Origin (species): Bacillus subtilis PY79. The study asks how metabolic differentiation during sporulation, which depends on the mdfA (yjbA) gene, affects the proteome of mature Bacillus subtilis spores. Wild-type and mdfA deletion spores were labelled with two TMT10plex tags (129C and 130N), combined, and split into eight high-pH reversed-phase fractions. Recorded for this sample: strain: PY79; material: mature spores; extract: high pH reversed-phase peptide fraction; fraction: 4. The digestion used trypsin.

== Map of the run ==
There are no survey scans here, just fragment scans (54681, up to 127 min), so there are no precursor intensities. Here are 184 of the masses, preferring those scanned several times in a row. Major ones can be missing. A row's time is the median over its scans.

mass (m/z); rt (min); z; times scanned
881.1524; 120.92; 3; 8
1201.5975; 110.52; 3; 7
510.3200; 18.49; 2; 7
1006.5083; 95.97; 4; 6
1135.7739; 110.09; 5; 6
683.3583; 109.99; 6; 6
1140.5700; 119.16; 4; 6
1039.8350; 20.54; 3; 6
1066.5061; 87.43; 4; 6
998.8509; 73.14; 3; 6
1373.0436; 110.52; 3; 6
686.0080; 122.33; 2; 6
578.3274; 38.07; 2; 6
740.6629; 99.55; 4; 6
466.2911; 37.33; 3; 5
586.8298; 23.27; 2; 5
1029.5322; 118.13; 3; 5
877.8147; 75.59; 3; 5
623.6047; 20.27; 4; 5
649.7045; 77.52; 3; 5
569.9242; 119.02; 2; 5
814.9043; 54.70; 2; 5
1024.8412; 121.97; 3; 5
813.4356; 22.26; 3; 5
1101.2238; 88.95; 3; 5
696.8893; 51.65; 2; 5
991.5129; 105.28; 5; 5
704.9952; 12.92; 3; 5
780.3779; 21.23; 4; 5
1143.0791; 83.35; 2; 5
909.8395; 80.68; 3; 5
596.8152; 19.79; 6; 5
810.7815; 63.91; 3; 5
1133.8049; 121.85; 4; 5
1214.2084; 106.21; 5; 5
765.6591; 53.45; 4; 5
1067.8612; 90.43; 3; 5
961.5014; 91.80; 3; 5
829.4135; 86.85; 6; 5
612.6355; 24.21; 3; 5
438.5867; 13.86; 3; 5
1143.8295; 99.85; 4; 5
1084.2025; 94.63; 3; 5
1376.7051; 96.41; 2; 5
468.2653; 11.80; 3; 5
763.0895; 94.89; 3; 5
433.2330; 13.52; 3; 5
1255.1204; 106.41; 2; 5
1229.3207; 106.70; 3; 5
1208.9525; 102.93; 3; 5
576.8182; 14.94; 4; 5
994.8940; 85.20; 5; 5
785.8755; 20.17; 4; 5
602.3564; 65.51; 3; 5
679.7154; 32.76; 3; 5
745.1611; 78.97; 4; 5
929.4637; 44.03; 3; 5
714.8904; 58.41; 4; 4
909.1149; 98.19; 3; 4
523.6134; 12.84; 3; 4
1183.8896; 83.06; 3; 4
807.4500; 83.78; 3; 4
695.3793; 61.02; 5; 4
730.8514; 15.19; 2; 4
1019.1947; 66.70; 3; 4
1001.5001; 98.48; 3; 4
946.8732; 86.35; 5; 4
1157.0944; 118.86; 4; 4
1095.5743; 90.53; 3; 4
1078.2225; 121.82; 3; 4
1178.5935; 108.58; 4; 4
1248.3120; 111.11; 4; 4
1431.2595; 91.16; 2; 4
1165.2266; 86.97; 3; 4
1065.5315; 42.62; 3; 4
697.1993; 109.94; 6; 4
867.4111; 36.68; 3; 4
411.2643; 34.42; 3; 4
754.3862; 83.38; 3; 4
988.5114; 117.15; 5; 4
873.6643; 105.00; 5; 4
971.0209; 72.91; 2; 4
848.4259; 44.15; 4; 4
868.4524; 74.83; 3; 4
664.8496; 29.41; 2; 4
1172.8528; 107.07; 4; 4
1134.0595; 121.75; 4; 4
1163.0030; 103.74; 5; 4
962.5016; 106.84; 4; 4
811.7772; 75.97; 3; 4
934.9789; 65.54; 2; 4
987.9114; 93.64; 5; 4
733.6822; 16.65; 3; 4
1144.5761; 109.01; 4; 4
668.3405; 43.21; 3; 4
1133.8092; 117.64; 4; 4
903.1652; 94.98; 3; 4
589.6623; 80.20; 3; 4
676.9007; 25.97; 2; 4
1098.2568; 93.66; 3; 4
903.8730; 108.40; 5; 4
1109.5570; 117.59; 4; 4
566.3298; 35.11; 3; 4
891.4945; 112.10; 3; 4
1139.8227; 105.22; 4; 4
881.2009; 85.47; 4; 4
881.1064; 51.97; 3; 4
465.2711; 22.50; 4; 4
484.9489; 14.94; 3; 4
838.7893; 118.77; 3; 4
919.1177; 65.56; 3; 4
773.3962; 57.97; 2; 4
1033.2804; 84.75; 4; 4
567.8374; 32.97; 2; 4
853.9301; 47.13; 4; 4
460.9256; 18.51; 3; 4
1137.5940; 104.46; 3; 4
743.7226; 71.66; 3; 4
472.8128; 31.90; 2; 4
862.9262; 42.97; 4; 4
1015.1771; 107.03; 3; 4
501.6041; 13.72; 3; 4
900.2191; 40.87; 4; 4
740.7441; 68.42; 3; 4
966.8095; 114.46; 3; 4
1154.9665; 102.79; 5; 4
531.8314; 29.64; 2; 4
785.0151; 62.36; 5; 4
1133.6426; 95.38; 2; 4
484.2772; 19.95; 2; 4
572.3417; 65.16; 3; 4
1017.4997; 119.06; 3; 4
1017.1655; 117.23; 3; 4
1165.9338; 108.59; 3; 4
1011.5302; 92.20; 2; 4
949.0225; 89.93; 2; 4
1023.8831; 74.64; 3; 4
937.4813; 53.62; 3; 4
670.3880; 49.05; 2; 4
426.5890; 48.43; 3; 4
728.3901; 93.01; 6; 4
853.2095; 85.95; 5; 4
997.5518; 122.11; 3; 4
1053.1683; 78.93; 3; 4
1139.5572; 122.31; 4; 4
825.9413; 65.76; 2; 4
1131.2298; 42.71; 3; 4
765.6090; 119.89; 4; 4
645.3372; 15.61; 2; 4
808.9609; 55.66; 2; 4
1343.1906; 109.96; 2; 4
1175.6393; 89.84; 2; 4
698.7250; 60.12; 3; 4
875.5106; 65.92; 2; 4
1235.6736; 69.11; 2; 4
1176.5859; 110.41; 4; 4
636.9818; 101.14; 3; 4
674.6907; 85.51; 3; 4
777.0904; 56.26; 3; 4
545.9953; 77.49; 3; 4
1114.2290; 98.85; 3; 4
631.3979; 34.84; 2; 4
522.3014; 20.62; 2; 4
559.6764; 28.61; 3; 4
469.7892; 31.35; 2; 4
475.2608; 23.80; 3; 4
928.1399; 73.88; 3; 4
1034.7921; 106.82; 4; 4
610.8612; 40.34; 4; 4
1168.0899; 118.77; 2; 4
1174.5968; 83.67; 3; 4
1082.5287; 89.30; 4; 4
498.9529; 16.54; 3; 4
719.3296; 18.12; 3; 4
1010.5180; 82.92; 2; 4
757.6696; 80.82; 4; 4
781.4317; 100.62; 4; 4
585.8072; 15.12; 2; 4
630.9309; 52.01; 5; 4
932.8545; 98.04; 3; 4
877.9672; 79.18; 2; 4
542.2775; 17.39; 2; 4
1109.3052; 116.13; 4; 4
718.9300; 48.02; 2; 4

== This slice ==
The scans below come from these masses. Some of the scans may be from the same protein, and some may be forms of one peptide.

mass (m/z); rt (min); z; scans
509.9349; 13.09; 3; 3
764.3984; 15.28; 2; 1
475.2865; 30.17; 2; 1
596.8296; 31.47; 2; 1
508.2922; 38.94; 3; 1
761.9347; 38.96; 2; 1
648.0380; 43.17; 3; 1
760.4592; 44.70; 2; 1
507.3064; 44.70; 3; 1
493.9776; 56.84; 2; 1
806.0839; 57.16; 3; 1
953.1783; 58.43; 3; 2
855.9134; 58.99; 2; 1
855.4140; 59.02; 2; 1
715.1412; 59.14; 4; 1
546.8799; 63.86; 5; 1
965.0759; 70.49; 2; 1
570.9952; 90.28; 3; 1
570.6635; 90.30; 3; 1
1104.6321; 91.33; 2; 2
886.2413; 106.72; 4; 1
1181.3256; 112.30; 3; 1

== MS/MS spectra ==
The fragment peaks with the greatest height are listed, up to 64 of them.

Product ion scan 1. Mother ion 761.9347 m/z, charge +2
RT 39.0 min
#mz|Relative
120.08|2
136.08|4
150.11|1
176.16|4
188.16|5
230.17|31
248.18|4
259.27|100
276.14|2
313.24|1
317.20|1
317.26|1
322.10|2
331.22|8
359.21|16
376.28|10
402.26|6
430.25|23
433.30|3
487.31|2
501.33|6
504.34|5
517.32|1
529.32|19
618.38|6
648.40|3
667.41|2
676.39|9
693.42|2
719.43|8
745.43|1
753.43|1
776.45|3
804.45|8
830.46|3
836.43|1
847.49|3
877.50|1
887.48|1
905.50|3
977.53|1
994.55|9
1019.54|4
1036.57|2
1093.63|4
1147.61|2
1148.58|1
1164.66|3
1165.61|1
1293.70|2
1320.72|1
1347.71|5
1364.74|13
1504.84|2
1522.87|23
Rank 1: [TMT6plex]-EAVFQTNQK[TMT6plex] (confidence 0.99)
From: Isochorismate synthase MenF (menF, P23973)
Matched peaks: 230.17 -> intact tag, 430.25 -> b2, 1522.87 -> p, 529.32 -> b3, 359.21 -> b1, 376.28 -> y1, 676.39 -> b4, 994.55 -> y6, 804.45 -> b5, 719.43 -> y4, 331.22 -> a1, 618.38 -> y3, 402.26 -> a2, 501.33 -> a3, 504.34 -> y2, 1019.54 -> b7, 1093.63 -> y7, 847.49 -> y5, 905.50 -> b6, 1164.66 -> y8, 776.45 -> a5, 648.40 -> a4, 830.46 -> y5-NH3, 487.31 -> y2-NH3, 1147.61 -> b8, 276.14 -> int. FQ, 120.08 -> imm. F, 753.43 -> p-NH3(2+), 977.53 -> y6-NH3, 877.50 -> a6, 887.48 -> b6-H2O

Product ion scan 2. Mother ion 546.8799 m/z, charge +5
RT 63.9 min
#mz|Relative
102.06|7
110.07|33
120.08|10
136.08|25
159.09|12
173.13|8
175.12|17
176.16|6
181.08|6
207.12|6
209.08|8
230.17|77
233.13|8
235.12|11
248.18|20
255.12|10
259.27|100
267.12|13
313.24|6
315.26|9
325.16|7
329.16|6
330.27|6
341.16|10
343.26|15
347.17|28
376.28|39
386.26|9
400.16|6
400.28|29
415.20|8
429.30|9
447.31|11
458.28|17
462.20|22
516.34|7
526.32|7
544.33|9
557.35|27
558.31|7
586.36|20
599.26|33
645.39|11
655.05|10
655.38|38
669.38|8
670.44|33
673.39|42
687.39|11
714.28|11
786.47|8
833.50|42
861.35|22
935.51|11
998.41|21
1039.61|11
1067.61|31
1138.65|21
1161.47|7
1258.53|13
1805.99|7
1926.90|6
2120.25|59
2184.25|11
Rank 1: [TMT6plex]-LGWSLEEAK[TMT6plex]PYHFDHN[Deamidated]GDR (confidence 0.99)
From: Sulfite reductase [NADPH] hemoprotein beta-component (cysI, O32213)
Matched peaks: 230.17 -> intact tag, 673.39 -> b4, 655.38 -> b4-H2O, 110.07 -> imm. H, 599.26 -> y5, 400.28 -> b2, 347.17 -> y3, 136.08 -> imm. Y, 462.20 -> y4, 861.35 -> y7, 998.41 -> y8, 586.36 -> b3, 175.12 -> y1, 343.26 -> b1, 1258.53 -> y10, 159.09 -> imm. W, 687.39 -> int. EEAK[TMT6plex], 645.39 -> a4, 714.28 -> y6, 120.08 -> imm. F, 315.26 -> a1, 786.47 -> b5, 1161.47 -> y9, 102.06 -> imm. E, 1926.90 -> y14-H2O, 329.16 -> y3-H2O, 400.16 -> int. HFD

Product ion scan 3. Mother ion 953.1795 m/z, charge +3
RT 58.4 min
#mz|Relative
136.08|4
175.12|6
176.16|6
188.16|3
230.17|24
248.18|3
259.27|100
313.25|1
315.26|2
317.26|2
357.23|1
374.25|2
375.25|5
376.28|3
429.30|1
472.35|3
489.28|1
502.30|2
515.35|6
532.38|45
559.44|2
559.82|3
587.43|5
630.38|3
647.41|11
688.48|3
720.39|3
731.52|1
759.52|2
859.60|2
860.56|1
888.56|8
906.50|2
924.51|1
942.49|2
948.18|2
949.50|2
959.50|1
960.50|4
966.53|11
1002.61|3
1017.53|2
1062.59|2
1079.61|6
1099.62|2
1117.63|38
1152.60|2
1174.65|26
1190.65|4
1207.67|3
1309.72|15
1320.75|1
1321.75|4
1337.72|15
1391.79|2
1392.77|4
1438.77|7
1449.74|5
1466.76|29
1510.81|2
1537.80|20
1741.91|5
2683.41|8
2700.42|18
Rank 1: [TMT6plex]-K[TMT6plex]TAENDGYEAIQLGFDDK[TMT6plex]R (confidence 0.99)
From: Large ribosomal subunit protein uL3 (rplC, P42920)
Matched peaks: 532.38 -> y2, 1117.63 -> b6, 1466.76 -> b9, 1174.65 -> b7, 230.17 -> intact tag, 1537.80 -> b10, 1309.72 -> a8, 1337.72 -> b8, 647.41 -> y3, 966.53 -> y6, 2683.41 -> b18, 888.56 -> b4, 1438.77 -> a9, 175.12 -> y1, 515.35 -> y2-NH3, 1079.61 -> y7, 1449.74 -> b9-NH3, 587.43 -> b1, 1190.65 -> y8-NH3, 136.08 -> imm. Y, 1207.67 -> y8, 1002.61 -> b5, 630.38 -> y3-NH3, 688.48 -> b2, 949.50 -> y6-NH3, 559.44 -> a1, 759.52 -> b3, 1099.62 -> b6-H2O, 1391.79 -> y10, 1062.59 -> y7-NH3, 1320.75 -> y9, 731.52 -> a3

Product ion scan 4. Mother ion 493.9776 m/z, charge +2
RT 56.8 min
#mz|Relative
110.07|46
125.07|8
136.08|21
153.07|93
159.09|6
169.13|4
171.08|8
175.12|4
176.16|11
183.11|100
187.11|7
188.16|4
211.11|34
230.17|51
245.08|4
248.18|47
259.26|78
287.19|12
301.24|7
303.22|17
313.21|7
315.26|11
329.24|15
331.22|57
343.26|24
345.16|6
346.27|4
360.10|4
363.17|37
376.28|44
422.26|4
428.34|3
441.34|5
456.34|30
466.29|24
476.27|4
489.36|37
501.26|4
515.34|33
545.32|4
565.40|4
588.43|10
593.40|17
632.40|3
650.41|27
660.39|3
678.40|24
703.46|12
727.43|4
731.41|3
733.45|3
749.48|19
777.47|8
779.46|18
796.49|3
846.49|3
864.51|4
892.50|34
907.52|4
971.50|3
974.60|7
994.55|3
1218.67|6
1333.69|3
Rank 1: unassigned

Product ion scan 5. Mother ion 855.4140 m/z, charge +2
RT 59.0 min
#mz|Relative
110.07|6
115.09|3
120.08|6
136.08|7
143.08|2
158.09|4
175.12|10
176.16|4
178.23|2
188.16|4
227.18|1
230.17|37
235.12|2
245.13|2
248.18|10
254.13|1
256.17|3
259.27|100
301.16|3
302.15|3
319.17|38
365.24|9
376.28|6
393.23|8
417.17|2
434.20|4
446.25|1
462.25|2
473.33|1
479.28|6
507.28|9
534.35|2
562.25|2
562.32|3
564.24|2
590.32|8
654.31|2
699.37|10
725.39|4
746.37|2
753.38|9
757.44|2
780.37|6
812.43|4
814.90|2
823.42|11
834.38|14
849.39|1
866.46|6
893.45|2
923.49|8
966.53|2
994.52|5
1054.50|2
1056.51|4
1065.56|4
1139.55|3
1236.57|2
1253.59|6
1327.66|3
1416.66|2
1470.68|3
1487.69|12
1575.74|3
Rank 1: [TMT6plex]-YNM[Oxidation]YLGAAFDGSR (confidence 0.99)
From: Sulfite reductase [NADPH] hemoprotein beta-component (cysI, O32213)
Matched peaks: 319.17 -> y3, 230.17 -> intact tag, 823.42 -> p-CH4SO(2+), 175.12 -> y1, 507.28 -> b2, 753.38 -> b4-CH4SO, 365.24 -> a1, 923.49 -> b6-CH4SO, 590.32 -> b3-CH4SO, 393.23 -> b1, 136.08 -> imm. Y, 1253.59 -> y12-CH4SO, 120.08 -> imm. F, 479.28 -> a2, 780.37 -> y8, 866.46 -> b5-CH4SO, 994.52 -> b7-CH4SO, 158.09 -> y1-NH3, 1065.56 -> b8-CH4SO, 1056.51 -> y10, 434.20 -> y4, 302.15 -> y3-NH3, 1327.66 -> b10-CH4SO, 1139.55 -> y11-CH4SO, 301.16 -> y3-H2O, 893.45 -> y9, 417.17 -> y4-NH3, 564.24 -> y5-NH3, 654.31 -> b3, 245.13 -> y2-NH3

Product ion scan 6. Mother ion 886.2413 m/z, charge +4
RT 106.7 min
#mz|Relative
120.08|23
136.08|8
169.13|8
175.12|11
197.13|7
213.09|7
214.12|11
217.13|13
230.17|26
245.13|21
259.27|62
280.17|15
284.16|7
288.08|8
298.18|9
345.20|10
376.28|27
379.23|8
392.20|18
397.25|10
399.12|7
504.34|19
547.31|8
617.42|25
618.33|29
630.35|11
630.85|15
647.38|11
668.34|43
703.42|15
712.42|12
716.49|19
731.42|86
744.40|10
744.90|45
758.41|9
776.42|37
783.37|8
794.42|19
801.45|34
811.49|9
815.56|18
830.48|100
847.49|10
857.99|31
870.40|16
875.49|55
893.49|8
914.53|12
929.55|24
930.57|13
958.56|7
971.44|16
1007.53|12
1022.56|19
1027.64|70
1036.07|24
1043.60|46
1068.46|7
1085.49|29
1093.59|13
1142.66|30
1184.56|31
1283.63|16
Rank 1: [TMT6plex]-IGM[Oxidation]TQVFAENGDLIPVTVIEAAPN[Deamidated]VVLQK[TMT6plex] (confidence 0.90)
From: Large ribosomal subunit protein uL3 (rplC, P42920)
Matched peaks: 1027.64 -> y7, 875.49 -> b6, 776.42 -> b5, 376.28 -> y1, 230.17 -> intact tag, 617.42 -> y3, 120.08 -> imm. F, 716.49 -> y4, 1022.56 -> b7, 504.34 -> y2, 815.56 -> y5, 280.17 -> int. PVT-H2O, 1093.59 -> b8, 712.42 -> b5-CH4SO, 630.35 -> b4-H2O, 397.25 -> int. PVTV, 847.49 -> a6, 811.49 -> b6-CH4SO, 298.18 -> int. PVT, 758.41 -> b5-H2O, 547.31 -> b3, 958.56 -> b7-CH4SO

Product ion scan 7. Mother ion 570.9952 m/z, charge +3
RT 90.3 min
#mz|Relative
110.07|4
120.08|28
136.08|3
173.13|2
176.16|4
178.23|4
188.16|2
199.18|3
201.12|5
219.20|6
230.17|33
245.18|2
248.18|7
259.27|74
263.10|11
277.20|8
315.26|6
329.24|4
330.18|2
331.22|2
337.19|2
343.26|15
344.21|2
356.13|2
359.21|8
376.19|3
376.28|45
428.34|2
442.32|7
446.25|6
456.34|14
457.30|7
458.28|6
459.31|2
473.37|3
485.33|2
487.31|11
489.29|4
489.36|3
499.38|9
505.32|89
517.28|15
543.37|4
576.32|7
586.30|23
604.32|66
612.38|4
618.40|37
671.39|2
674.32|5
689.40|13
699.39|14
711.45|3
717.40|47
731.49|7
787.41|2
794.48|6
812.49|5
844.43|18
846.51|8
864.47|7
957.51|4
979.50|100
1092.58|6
Rank 1: [TMT6plex]-ESASIFDLIEK[TMT6plex] picked at isotope +1 (confidence 0.99)
From: Isochorismate synthase MenF (menF, P23973)
Matched peaks: 979.50 -> b7, 505.32 -> y2, 604.32 -> b4, 717.40 -> b5, 376.28 -> y1, 618.40 -> y3, 230.17 -> intact tag, 120.08 -> imm. F, 586.30 -> b4-H2O, 517.28 -> b3, 699.39 -> b5-H2O, 689.40 -> a5, 487.31 -> y2-H2O, 263.10 -> int. FD, 846.51 -> y5, 359.21 -> b1, 731.49 -> y4, 864.47 -> b6, 576.32 -> a4, 446.25 -> b2, 1092.58 -> b8, 201.12 -> int. SI, 489.29 -> a3, 376.19 -> int. IFD, 173.13 -> int. SI-CO, 331.22 -> a1

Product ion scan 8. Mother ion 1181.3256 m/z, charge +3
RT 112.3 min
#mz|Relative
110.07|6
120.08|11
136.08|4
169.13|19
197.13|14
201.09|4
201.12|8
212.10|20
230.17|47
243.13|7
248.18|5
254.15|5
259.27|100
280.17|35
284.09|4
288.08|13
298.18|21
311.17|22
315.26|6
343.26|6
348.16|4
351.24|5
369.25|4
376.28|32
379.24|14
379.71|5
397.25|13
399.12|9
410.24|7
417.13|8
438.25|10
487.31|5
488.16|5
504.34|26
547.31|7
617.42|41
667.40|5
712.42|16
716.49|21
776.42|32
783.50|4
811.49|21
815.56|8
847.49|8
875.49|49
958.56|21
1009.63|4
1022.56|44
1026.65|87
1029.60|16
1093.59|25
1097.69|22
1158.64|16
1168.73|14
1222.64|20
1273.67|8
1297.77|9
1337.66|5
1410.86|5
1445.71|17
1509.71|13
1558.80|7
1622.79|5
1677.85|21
Same neutral mass as scan 6, at another charge, but 6 min later. A modification may sit on another residue here, which would move the fragments between the two sites. Shared peaks include that scan's b6, b7, b8, y1, y2, y3, y4 and y5.
Rank 1: [TMT6plex]-IGM[Oxidation]TQVFAEN[Deamidated]GDLIPVTVIEAAPNVVLQK[TMT6plex] (confidence 0.98)
From: Large ribosomal subunit protein uL3 (rplC, P42920)
Matched peaks: 1026.65 -> y7, 875.49 -> b6, 230.17 -> intact tag, 1022.56 -> b7, 617.42 -> y3, 280.17 -> int. PVT-H2O, 376.28 -> y1, 776.42 -> b5, 504.34 -> y2, 1093.59 -> b8, 1097.69 -> y8, 311.17 -> int. PNV, 716.49 -> y4, 811.49 -> b6-CH4SO, 958.56 -> b7-CH4SO, 298.18 -> int. PVT, 1222.64 -> b9, 212.10 -> int. PN, 169.13 -> int. PV-CO, 1445.71 -> b12-CH4SO, 1029.60 -> b8-CH4SO, 1158.64 -> b9-CH4SO, 712.42 -> b5-CH4SO, 197.13 -> int. PV, 1168.73 -> y9, 288.08 -> int. N[Deamidated]GD, 1509.71 -> b12, 397.25 -> int. PVTV, 120.08 -> imm. F, 1297.77 -> y10, 201.12 -> int. VT, 815.56 -> y5, 847.49 -> a6, 1273.67 -> b10-CH4SO, 417.13 -> int. EN[Deamidated]GD, 547.31 -> b3, 1558.80 -> b13-CH4SO, 410.24 -> int. PNVV, 243.13 -> int. IE, 343.26 -> b1, 315.26 -> a1, 1337.66 -> b10, 487.31 -> y2-NH3, 1410.86 -> y11, 1622.79 -> b13, 348.16 -> int. FAE, 1009.63 -> y7-NH3, 201.09 -> int. AE

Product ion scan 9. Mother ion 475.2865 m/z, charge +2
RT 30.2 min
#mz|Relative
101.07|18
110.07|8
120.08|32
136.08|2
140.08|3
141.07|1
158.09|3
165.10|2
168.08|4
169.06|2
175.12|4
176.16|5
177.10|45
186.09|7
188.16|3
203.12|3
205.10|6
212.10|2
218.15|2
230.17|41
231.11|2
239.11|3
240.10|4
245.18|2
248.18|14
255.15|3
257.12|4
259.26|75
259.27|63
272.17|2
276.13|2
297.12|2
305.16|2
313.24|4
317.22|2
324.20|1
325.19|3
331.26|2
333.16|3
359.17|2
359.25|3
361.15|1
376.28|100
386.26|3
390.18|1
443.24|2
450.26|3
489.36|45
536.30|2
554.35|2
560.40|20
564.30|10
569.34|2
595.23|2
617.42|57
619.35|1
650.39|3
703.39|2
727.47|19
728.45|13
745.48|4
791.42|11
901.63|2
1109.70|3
Rank 1: GFQGAIK[TMT6plex] (confidence 0.98)
From: Large ribosomal subunit protein uL3 (rplC, P42920)
Matched peaks: 376.28 -> y1, 617.42 -> y4, 489.36 -> y2, 177.10 -> a2, 230.17 -> intact tag, 120.08 -> imm. F, 560.40 -> y3, 101.07 -> imm. Q, 728.45 -> y5-NH3, 186.09 -> int. QG, 205.10 -> b2, 745.48 -> y5, 257.12 -> int. QGA, 158.09 -> int. QG-CO, 333.16 -> b3, 359.25 -> y1-NH3, 276.13 -> int. FQ, 305.16 -> a3, 390.18 -> b4

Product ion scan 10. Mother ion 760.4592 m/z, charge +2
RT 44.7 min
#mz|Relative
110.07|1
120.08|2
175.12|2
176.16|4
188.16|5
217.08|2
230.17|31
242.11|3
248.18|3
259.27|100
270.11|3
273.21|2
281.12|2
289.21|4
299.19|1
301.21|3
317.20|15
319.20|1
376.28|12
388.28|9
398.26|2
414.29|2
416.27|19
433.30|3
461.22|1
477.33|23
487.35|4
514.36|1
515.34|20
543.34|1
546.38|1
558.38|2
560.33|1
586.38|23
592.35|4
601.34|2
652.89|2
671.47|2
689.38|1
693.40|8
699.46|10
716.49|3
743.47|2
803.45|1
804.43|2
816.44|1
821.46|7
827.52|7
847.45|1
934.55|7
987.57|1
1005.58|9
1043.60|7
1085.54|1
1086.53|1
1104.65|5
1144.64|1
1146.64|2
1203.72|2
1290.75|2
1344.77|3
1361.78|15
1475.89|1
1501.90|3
Rank 1: [TMT6plex]-AIETATSQIK[TMT6plex] (confidence 0.60)
From: Isochorismate synthase MenF (menF, P23973), if the peptide is right
Matched peaks: 230.17 -> intact tag, 515.34 -> a3, 376.28 -> y1, 301.21 -> b1, 273.21 -> a1, 414.29 -> b2, 1144.64 -> b9, 543.34 -> b3

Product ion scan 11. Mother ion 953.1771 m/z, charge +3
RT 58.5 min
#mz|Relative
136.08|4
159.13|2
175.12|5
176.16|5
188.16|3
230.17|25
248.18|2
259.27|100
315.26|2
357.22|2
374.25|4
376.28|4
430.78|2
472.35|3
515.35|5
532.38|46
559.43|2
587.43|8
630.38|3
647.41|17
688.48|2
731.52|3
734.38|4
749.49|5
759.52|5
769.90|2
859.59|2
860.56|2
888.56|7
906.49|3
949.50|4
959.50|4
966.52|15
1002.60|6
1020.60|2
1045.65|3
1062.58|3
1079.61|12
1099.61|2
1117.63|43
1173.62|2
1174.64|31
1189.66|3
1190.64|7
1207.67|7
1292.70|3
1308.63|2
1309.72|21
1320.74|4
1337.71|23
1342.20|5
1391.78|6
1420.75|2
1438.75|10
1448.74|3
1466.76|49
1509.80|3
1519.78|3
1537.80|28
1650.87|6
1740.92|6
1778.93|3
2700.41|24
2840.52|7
The same precursor as scan 3 and at about the same time. The peaks in common include scan 3's y1, y2, y3, y6, y7, y8, y9 and y10.
Rank 1: [TMT6plex]-K[TMT6plex]TAENDGYEAIQLGFDDK[TMT6plex]R (confidence 0.99)
From: Large ribosomal subunit protein uL3 (rplC, P42920)
Matched peaks: 1466.76 -> b9, 532.38 -> y2, 1117.63 -> b6, 1174.64 -> b7, 1537.80 -> b10, 230.17 -> intact tag, 1337.71 -> b8, 1309.72 -> a8, 647.41 -> y3, 966.52 -> y6, 1079.61 -> y7, 587.43 -> b1, 888.56 -> b4, 1207.67 -> y8, 1190.64 -> y8-NH3, 1391.78 -> y10, 1002.60 -> b5, 1650.87 -> b11, 1740.92 -> y13, 515.35 -> y2-NH3, 175.12 -> y1, 759.52 -> b3, 949.50 -> y6-NH3, 1320.74 -> y9, 136.08 -> imm. Y, 1189.66 -> y8-H2O, 1062.58 -> y7-NH3, 1519.78 -> b10-H2O, 731.52 -> a3, 1448.74 -> b9-H2O, 630.38 -> y3-NH3, 1778.93 -> b12, 1509.80 -> a10, 559.43 -> a1, 860.56 -> a4, 688.48 -> b2, 1099.61 -> b6-H2O

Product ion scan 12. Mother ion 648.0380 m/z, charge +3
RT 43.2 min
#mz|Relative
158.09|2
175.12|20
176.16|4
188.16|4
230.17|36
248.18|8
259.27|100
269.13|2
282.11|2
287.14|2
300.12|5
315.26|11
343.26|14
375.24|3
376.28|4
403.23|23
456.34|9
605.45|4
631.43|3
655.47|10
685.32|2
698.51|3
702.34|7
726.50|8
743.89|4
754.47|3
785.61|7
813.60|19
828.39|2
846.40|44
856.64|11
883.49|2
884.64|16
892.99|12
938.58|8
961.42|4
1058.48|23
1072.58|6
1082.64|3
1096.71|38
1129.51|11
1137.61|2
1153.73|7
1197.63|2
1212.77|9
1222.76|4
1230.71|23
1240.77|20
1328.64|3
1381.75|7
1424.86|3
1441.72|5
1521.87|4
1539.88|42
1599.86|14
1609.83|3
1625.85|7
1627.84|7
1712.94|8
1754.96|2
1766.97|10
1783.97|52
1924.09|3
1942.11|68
Rank 1: [TMT6plex]-ILK[TMT6plex]APDGSPSDVER (confidence 0.99)
From: Sulfite reductase [NADPH] hemoprotein beta-component (cysI, O32213)
Matched peaks: 1942.11 -> p, 846.40 -> y8, 1539.88 -> b11, 1096.71 -> b6, 230.17 -> intact tag, 1058.48 -> y10, 403.23 -> y3, 1240.77 -> b8, 175.12 -> y1, 813.60 -> b3, 884.64 -> b4, 1599.86 -> y13, 343.26 -> b1, 1129.51 -> y11, 315.26 -> a1, 856.64 -> a4, 1212.77 -> a8, 456.34 -> b2, 1153.73 -> b7, 702.34 -> y6, 785.61 -> a3, 300.12 -> int. PSD, 1222.76 -> b8-H2O, 961.42 -> y9, 743.89 -> y12(2+), 1521.87 -> b11-H2O, 1424.86 -> b10, 287.14 -> y2-NH3, 828.39 -> y8-H2O, 158.09 -> y1-NH3, 282.11 -> int. PSD-H2O, 685.32 -> y6-NH3

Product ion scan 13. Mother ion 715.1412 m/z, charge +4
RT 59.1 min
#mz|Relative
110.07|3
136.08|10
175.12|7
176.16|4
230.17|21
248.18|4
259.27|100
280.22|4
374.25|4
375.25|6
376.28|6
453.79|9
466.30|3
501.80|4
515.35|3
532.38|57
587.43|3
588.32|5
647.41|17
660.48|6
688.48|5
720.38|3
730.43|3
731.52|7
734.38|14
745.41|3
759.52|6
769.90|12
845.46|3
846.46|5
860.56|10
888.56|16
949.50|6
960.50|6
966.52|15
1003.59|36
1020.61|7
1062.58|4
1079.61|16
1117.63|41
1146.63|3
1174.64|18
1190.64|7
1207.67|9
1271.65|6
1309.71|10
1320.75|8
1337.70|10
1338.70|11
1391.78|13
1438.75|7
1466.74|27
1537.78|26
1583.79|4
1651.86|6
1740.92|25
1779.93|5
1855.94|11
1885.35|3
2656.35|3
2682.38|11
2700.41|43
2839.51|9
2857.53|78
Same neutral mass as scan 3, at another charge. Recurring here: scan 3's y1, y2, y3, y6, y7, y8, y9 and y10.
Rank 1: [TMT6plex]-K[TMT6plex]TAENDGYEAIQLGFDDK[TMT6plex]R (confidence 0.99)
From: Large ribosomal subunit protein uL3 (rplC, P42920)
Matched peaks: 2857.53 -> p, 532.38 -> y2, 1117.63 -> b6, 1466.74 -> b9, 1537.78 -> b10, 1740.92 -> y13, 230.17 -> intact tag, 1174.64 -> b7, 647.41 -> y3, 888.56 -> b4, 1079.61 -> y7, 966.52 -> y6, 1391.78 -> y10, 1338.70 -> b8 isotope, 1855.94 -> y14, 136.08 -> imm. Y, 860.56 -> a4, 1337.70 -> b8, 1207.67 -> y8, 1320.75 -> y9, 175.12 -> y1, 731.52 -> a3, 1190.64 -> y8-NH3, 949.50 -> y6-NH3, 759.52 -> b3, 660.48 -> a2, 688.48 -> b2, 588.32 -> int. DDK[TMT6plex], 501.80 -> b5(2+), 1062.58 -> y7-NH3, 515.35 -> y2-NH3, 587.43 -> b1, 745.41 -> y4-NH3

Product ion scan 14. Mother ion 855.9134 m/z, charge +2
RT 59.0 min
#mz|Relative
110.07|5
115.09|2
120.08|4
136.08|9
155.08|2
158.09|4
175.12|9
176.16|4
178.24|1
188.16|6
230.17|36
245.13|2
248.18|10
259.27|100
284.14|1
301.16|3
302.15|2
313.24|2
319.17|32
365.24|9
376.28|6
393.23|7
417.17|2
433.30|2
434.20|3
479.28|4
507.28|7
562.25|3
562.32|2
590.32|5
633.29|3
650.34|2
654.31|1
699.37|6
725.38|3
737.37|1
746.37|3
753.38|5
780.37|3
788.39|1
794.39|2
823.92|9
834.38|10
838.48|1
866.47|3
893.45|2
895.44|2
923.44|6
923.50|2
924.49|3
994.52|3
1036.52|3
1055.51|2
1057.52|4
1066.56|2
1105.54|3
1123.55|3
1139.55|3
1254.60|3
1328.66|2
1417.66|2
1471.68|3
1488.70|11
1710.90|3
Rank 1: [TMT6plex]-YNM[Oxidation]YLGAAFDGSR picked at isotope +1 (confidence 0.99)
From: Sulfite reductase [NADPH] hemoprotein beta-component (cysI, O32213)
Matched peaks: 230.17 -> intact tag, 319.17 -> y3, 175.12 -> y1, 136.08 -> imm. Y, 365.24 -> a1, 393.23 -> b1, 507.28 -> b2, 590.32 -> b3-CH4SO, 753.38 -> b4-CH4SO, 479.28 -> a2, 120.08 -> imm. F, 158.09 -> y1-NH3, 780.37 -> y8, 434.20 -> y4, 994.52 -> b7-CH4SO, 866.47 -> b5-CH4SO, 1139.55 -> y11-CH4SO, 301.16 -> y3-H2O, 417.17 -> y4-NH3, 893.45 -> y9, 302.15 -> y3-NH3, 245.13 -> y2-NH3, 654.31 -> b3

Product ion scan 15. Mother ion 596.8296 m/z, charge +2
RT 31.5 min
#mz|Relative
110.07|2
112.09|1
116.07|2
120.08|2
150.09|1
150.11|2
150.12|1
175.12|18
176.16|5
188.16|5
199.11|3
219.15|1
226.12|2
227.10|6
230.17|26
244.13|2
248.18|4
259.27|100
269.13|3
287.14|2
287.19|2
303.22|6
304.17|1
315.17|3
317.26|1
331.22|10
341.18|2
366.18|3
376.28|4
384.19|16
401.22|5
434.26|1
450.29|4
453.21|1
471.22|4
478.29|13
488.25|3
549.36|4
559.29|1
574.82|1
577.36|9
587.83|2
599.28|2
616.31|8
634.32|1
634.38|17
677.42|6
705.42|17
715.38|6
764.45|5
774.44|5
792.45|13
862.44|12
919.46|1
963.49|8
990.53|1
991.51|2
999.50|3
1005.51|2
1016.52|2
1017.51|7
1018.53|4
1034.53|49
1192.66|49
Rank 1: [TMT6plex]-TFVGASPER (confidence 0.99)
From: Isochorismate synthase MenF (menF, P23973)
Matched peaks: 1192.66 -> p, 230.17 -> intact tag, 175.12 -> y1, 634.38 -> b4, 705.42 -> b5, 384.19 -> y3-NH3, 792.45 -> b6, 478.29 -> b2, 862.44 -> y8, 331.22 -> b1, 577.36 -> b3, 616.31 -> y6, 677.42 -> a5, 715.38 -> y7, 303.22 -> a1, 774.44 -> b6-H2O, 764.45 -> a6, 401.22 -> y3, 549.36 -> a3, 450.29 -> a2, 471.22 -> y4-NH3, 315.17 -> int. VGAS, 488.25 -> y4, 287.14 -> y2-NH3, 587.83 -> p-H2O(2+), 120.08 -> imm. F, 599.28 -> y6-NH3, 112.09 -> imm. R-NH3, 559.29 -> y5, 304.17 -> y2

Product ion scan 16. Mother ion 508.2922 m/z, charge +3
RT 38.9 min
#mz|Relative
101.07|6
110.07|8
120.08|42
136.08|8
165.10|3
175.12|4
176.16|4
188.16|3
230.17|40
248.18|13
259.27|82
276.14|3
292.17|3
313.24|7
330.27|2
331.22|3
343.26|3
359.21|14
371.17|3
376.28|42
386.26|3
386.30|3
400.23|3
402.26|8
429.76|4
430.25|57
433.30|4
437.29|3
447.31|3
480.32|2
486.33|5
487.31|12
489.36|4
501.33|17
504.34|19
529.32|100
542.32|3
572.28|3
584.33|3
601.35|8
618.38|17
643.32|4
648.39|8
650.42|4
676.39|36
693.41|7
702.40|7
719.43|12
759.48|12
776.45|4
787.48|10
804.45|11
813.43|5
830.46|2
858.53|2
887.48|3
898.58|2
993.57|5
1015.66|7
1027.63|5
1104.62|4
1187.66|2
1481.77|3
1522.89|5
The same neutral mass as scan 1, at another charge and at about the same time. The peaks in common include that scan's b2, b3, b4, b5, y1, y2, y3 and y4.
Rank 1: [TMT6plex]-EAVFQTNQK[TMT6plex] (confidence 0.99)
From: Isochorismate synthase MenF (menF, P23973)
Matched peaks: 529.32 -> b3, 430.25 -> b2, 120.08 -> imm. F, 376.28 -> y1, 230.17 -> intact tag, 676.39 -> b4, 504.34 -> y2, 501.33 -> a3, 618.38 -> y3, 359.21 -> b1, 719.43 -> y4, 487.31 -> y2-NH3, 804.45 -> b5, 648.39 -> a4, 601.35 -> y3-NH3, 402.26 -> a2, 702.40 -> y4-NH3, 101.07 -> imm. Q, 486.33 -> y2-H2O, 776.45 -> a5, 276.14 -> int. FQ, 331.22 -> a1, 887.48 -> b6-H2O, 830.46 -> y5-NH3

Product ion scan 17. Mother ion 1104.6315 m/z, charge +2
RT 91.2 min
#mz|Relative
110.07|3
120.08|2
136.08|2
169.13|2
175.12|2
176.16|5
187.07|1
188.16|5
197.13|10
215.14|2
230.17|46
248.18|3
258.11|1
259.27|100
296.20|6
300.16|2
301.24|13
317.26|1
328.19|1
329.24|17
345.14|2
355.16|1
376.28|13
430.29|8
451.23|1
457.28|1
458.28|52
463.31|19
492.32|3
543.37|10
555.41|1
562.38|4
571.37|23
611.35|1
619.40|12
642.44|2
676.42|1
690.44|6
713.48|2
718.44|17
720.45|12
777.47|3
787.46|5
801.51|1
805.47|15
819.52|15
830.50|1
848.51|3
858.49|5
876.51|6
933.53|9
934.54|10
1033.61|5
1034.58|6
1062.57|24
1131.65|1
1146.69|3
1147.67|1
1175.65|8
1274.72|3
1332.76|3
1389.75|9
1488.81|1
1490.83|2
Rank 1: [TMT6plex]-VEIFSAGEIVDVTGVSK[TMT6plex] (confidence 0.99)
From: Large ribosomal subunit protein uL3 (rplC, P42920)
Matched peaks: 458.28 -> b2, 230.17 -> intact tag, 1062.57 -> b8, 571.37 -> b3, 463.31 -> y2, 329.24 -> b1, 718.44 -> b4, 805.47 -> b5, 819.52 -> y6, 376.28 -> y1, 301.24 -> a1, 619.40 -> y4, 720.45 -> y5, 543.37 -> a3, 934.54 -> y7, 933.53 -> b7, 1389.75 -> b11, 430.29 -> a2, 1175.65 -> b9, 690.44 -> a4, 1034.58 -> a8, 876.51 -> b6, 858.49 -> b6-H2O, 787.46 -> b5-H2O, 1033.61 -> y8, 562.38 -> y3, 777.47 -> a5, 1146.69 -> y9, 1332.76 -> y11, 848.51 -> a6, 1274.72 -> b10, 1490.83 -> y13, 120.08 -> imm. F, 345.14 -> int. SAGE, 300.16 -> int. GEI, 328.19 -> int. IVD, 258.11 -> int. AGE, 1488.81 -> b12, 187.07 -> int. GE, 801.51 -> y6-H2O

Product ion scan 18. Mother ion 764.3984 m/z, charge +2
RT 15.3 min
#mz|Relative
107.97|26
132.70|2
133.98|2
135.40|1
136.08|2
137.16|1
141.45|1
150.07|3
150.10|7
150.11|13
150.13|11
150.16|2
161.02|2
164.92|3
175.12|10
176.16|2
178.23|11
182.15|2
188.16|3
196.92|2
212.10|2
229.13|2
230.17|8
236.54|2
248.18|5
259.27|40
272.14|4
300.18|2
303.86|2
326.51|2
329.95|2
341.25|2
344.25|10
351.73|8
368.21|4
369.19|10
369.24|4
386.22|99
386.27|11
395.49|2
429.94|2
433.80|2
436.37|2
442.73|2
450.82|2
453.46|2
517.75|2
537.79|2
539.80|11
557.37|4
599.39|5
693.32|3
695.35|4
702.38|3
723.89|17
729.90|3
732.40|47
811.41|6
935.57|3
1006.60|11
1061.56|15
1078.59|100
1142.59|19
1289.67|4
Rank 1: [TMT6plex]-RPGSM[Oxidation]GPVDPNR (confidence 0.90)
From: Large ribosomal subunit protein uL3 (rplC, P42920)
Matched peaks: 1078.59 -> b9-CH4SO, 386.22 -> y3, 732.40 -> p-CH4SO(2+), 1142.59 -> b9, 386.27 -> b1, 175.12 -> y1, 369.19 -> y3-NH3, 230.17 -> intact tag, 272.14 -> y2-NH3, 368.21 -> y3-H2O

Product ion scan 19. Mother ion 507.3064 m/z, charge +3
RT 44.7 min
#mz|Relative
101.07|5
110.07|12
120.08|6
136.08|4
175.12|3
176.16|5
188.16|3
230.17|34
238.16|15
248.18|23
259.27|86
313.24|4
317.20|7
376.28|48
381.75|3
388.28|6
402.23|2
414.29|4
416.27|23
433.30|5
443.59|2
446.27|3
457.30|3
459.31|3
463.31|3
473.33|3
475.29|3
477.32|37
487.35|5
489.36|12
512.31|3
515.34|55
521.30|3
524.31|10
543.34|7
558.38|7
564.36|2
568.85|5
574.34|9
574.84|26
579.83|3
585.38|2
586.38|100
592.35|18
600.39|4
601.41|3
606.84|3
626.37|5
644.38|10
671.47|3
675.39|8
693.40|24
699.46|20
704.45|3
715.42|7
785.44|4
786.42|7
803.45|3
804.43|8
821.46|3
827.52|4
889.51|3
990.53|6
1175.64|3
Rank 1: [TMT6plex]-AIETATSQIK[TMT6plex] (confidence 0.99)
From: Isochorismate synthase MenF (menF, P23973)
Matched peaks: 515.34 -> a3, 376.28 -> y1, 230.17 -> intact tag, 489.36 -> y2, 644.38 -> b4, 543.34 -> b3, 715.42 -> b5, 626.37 -> b4-H2O, 101.07 -> imm. Q, 600.39 -> y3-NH3, 414.29 -> b2, 704.45 -> y4

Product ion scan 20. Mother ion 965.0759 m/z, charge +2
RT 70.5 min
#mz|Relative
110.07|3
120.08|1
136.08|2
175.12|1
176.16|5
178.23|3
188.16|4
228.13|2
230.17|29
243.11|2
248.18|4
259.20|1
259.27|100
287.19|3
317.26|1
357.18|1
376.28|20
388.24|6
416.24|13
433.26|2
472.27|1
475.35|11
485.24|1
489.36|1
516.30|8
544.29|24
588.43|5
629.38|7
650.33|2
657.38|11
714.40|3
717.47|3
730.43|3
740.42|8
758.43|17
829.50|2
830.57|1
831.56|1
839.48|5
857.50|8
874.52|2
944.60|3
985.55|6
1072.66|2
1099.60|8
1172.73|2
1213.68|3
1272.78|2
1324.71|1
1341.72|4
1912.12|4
Rank 1: [TMT6plex]-GEQITVQNLEIVK[TMT6plex] (confidence 0.99)
From: Large ribosomal subunit protein uL3 (rplC, P42920)
Matched peaks: 230.17 -> intact tag, 544.29 -> b3, 376.28 -> y1, 758.43 -> b5, 416.24 -> b2, 657.38 -> b4, 475.35 -> y2, 516.30 -> a3, 1099.60 -> b8, 857.50 -> b6, 740.42 -> b5-H2O, 629.38 -> a4, 985.55 -> b7, 388.24 -> a2, 839.48 -> b6-H2O, 588.43 -> y3, 1341.72 -> b10, 717.47 -> y4, 287.19 -> b1, 730.43 -> a5, 944.60 -> y6, 829.50 -> a6, 1072.66 -> y7, 228.13 -> int. VQ, 1272.78 -> y9, 243.11 -> int. QN, 357.18 -> int. NLE, 259.20 -> a1, 1324.71 -> b10-NH3, 485.24 -> int. QNLE

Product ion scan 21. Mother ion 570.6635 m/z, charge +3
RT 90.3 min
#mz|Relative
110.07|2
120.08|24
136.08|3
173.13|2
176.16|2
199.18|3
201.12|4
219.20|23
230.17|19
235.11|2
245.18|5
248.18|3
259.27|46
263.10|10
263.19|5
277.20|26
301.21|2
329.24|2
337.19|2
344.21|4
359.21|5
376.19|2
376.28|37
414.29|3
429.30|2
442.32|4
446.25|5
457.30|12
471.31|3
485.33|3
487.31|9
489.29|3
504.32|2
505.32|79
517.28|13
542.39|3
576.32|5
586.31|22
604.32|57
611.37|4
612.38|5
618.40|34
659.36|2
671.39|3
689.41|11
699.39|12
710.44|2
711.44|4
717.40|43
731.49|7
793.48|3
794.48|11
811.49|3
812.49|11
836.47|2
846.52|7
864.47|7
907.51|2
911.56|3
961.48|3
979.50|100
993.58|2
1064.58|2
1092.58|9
Rank 1: [TMT6plex]-ESASIFDLIEK[TMT6plex] (confidence 0.99)
From: Isochorismate synthase MenF (menF, P23973)
Matched peaks: 979.50 -> b7, 505.32 -> y2, 604.32 -> b4, 717.40 -> b5, 376.28 -> y1, 618.40 -> y3, 120.08 -> imm. F, 586.31 -> b4-H2O, 230.17 -> intact tag, 517.28 -> b3, 699.39 -> b5-H2O, 689.41 -> a5, 263.10 -> int. FD, 487.31 -> y2-H2O, 1092.58 -> b8, 731.49 -> y4, 864.47 -> b6, 846.52 -> y5, 446.25 -> b2, 359.21 -> b1, 576.32 -> a4, 201.12 -> int. SI, 489.29 -> a3, 961.48 -> b7-H2O, 376.19 -> int. IFD, 836.47 -> a6, 993.58 -> y6, 235.11 -> int. FD-CO, 1064.58 -> a8, 173.13 -> int. SI-CO

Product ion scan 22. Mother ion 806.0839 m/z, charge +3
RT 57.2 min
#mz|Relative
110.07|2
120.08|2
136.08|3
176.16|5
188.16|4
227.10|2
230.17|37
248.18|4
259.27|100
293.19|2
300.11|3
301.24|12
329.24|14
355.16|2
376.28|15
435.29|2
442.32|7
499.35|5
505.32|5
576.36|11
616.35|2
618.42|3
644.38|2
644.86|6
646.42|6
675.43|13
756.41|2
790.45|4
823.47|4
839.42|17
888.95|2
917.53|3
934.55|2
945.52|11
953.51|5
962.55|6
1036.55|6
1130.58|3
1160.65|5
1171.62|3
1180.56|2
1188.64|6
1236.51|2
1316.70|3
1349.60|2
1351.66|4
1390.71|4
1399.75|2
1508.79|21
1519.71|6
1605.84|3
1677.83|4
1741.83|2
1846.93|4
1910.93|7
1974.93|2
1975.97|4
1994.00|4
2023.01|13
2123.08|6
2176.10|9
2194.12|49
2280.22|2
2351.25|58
Rank 1: [TMT6plex]-VIGFC[Carbamidomethyl]RPEQM[Oxidation]YDVAEK[TMT6plex] (confidence 0.99)
From: Sulfite reductase [NADPH] hemoprotein beta-component (cysI, O32213)
Matched peaks: 230.17 -> intact tag, 376.28 -> y1, 329.24 -> b1, 675.43 -> y4, 301.24 -> a1, 576.36 -> y3, 945.52 -> b6-NH3, 1910.93 -> y14-CH4SO, 442.32 -> b2, 646.42 -> b4, 1188.64 -> b8, 1036.55 -> y7-CH4SO, 962.55 -> b6, 505.32 -> y2, 1160.65 -> a8, 953.51 -> y6, 499.35 -> b3, 1390.71 -> y10-CH4SO, 790.45 -> y5, 1677.83 -> b12-CH4SO, 1316.70 -> b9, 136.08 -> imm. Y, 618.42 -> a4, 1171.62 -> b8-NH3, 1741.83 -> b12, 120.08 -> imm. F, 934.55 -> a6, 355.16 -> int. PEQ, 1399.75 -> b10-CH4SO, 1974.93 -> y14

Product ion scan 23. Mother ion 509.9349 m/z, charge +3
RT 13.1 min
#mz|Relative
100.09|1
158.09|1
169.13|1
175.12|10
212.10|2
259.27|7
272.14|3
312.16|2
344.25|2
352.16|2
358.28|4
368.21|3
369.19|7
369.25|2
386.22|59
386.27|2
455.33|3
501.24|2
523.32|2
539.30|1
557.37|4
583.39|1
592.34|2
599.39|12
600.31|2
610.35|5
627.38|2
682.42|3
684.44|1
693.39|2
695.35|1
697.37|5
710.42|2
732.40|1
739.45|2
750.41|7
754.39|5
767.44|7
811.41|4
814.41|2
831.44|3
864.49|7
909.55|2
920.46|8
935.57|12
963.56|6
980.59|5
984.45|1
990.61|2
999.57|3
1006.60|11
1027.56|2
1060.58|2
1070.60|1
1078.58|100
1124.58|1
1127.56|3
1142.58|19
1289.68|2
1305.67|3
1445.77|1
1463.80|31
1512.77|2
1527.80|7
The same neutral mass as scan 18, in a different charge state, but 2 min earlier. Recurring here: that scan's b1, b9, y1 and y3.
Rank 1: [TMT6plex]-RPGSM[Oxidation]GPVDPNR (confidence 0.99)
From: Large ribosomal subunit protein uL3 (rplC, P42920)
Matched peaks: 386.22 -> y3, 1142.58 -> b9, 599.39 -> a4, 175.12 -> y1, 864.49 -> b7-CH4SO, 767.44 -> b6-CH4SO, 369.19 -> y3-NH3, 1527.80 -> p, 963.56 -> b8-CH4SO, 610.35 -> b4-NH3, 697.37 -> y6, 754.39 -> y7, 358.28 -> a1, 455.33 -> a2, 999.57 -> a8, 368.21 -> y3-H2O, 831.44 -> b6, 272.14 -> y2-NH3, 1289.68 -> b11-CH4SO, 501.24 -> y4, 312.16 -> int. PVD, 1027.56 -> b8, 600.31 -> y5, 523.32 -> b3-NH3, 627.38 -> b4, 814.41 -> b6-NH3, 386.27 -> b1, 710.42 -> b5-CH4SO, 158.09 -> y1-NH3, 1124.58 -> b9-H2O

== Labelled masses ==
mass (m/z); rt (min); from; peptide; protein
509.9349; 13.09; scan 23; [TMT6plex]-RPGSM[Oxidation]GPVDPNR; rplC
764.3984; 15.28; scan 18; [TMT6plex]-RPGSM[Oxidation]GPVDPNR; rplC
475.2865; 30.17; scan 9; GFQGAIK[TMT6plex]; rplC
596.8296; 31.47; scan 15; [TMT6plex]-TFVGASPER; menF
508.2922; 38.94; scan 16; [TMT6plex]-EAVFQTNQK[TMT6plex]; menF
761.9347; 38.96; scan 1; [TMT6plex]-EAVFQTNQK[TMT6plex]; menF
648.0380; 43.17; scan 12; [TMT6plex]-ILK[TMT6plex]APDGSPSDVER; cysI
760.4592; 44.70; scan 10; [TMT6plex]-AIETATSQIK[TMT6plex] (uncertain); menF, if the peptide is right
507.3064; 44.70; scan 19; [TMT6plex]-AIETATSQIK[TMT6plex]; menF
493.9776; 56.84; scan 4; unknown; -
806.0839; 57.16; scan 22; [TMT6plex]-VIGFC[Carbamidomethyl]RPEQM[Oxidation]YDVAEK[TMT6plex]; cysI
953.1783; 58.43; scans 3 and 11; [TMT6plex]-K[TMT6plex]TAENDGYEAIQLGFDDK[TMT6plex]R; rplC
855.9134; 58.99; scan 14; [TMT6plex]-YNM[Oxidation]YLGAAFDGSR picked at isotope +1; cysI
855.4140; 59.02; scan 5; [TMT6plex]-YNM[Oxidation]YLGAAFDGSR; cysI
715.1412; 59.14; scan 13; [TMT6plex]-K[TMT6plex]TAENDGYEAIQLGFDDK[TMT6plex]R; rplC
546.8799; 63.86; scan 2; [TMT6plex]-LGWSLEEAK[TMT6plex]PYHFDHN[Deamidated]GDR; cysI
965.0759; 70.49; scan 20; [TMT6plex]-GEQITVQNLEIVK[TMT6plex]; rplC
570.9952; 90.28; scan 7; [TMT6plex]-ESASIFDLIEK[TMT6plex] picked at isotope +1; menF
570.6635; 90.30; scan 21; [TMT6plex]-ESASIFDLIEK[TMT6plex]; menF
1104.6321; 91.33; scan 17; [TMT6plex]-VEIFSAGEIVDVTGVSK[TMT6plex]; rplC
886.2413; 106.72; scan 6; [TMT6plex]-IGM[Oxidation]TQVFAENGDLIPVTVIEAAPN[Deamidated]VVLQK[TMT6plex]; rplC
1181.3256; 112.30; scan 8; [TMT6plex]-IGM[Oxidation]TQVFAEN[Deamidated]GDLIPVTVIEAAPNVVLQK[TMT6plex]; rplC

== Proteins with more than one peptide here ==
- Scans 1, 7, 15, 16, 19 and 21: 4 peptides of Isochorismate synthase MenF (menF, P23973). These scans cover residues 73-81, 211-220, 268-276 and 365-375 of its 471 residues. Scan 10 may belong here too.
- Scans 2, 5, 12, 14 and 22: 4 peptides of Sulfite reductase [NADPH] hemoprotein beta-component (cysI, O32213). These scans cover residues 5-18, 273-288, 327-345 and 503-515 of its 571 residues.
- Scans 3, 6, 8, 9, 11, 13, 17, 18, 20 and 23: 6 peptides of Large ribosomal subunit protein uL3 (rplC, P42920). These scans cover residues 10-57, 99-115, 118-124, 142-153 and 166-178 of its 209 residues.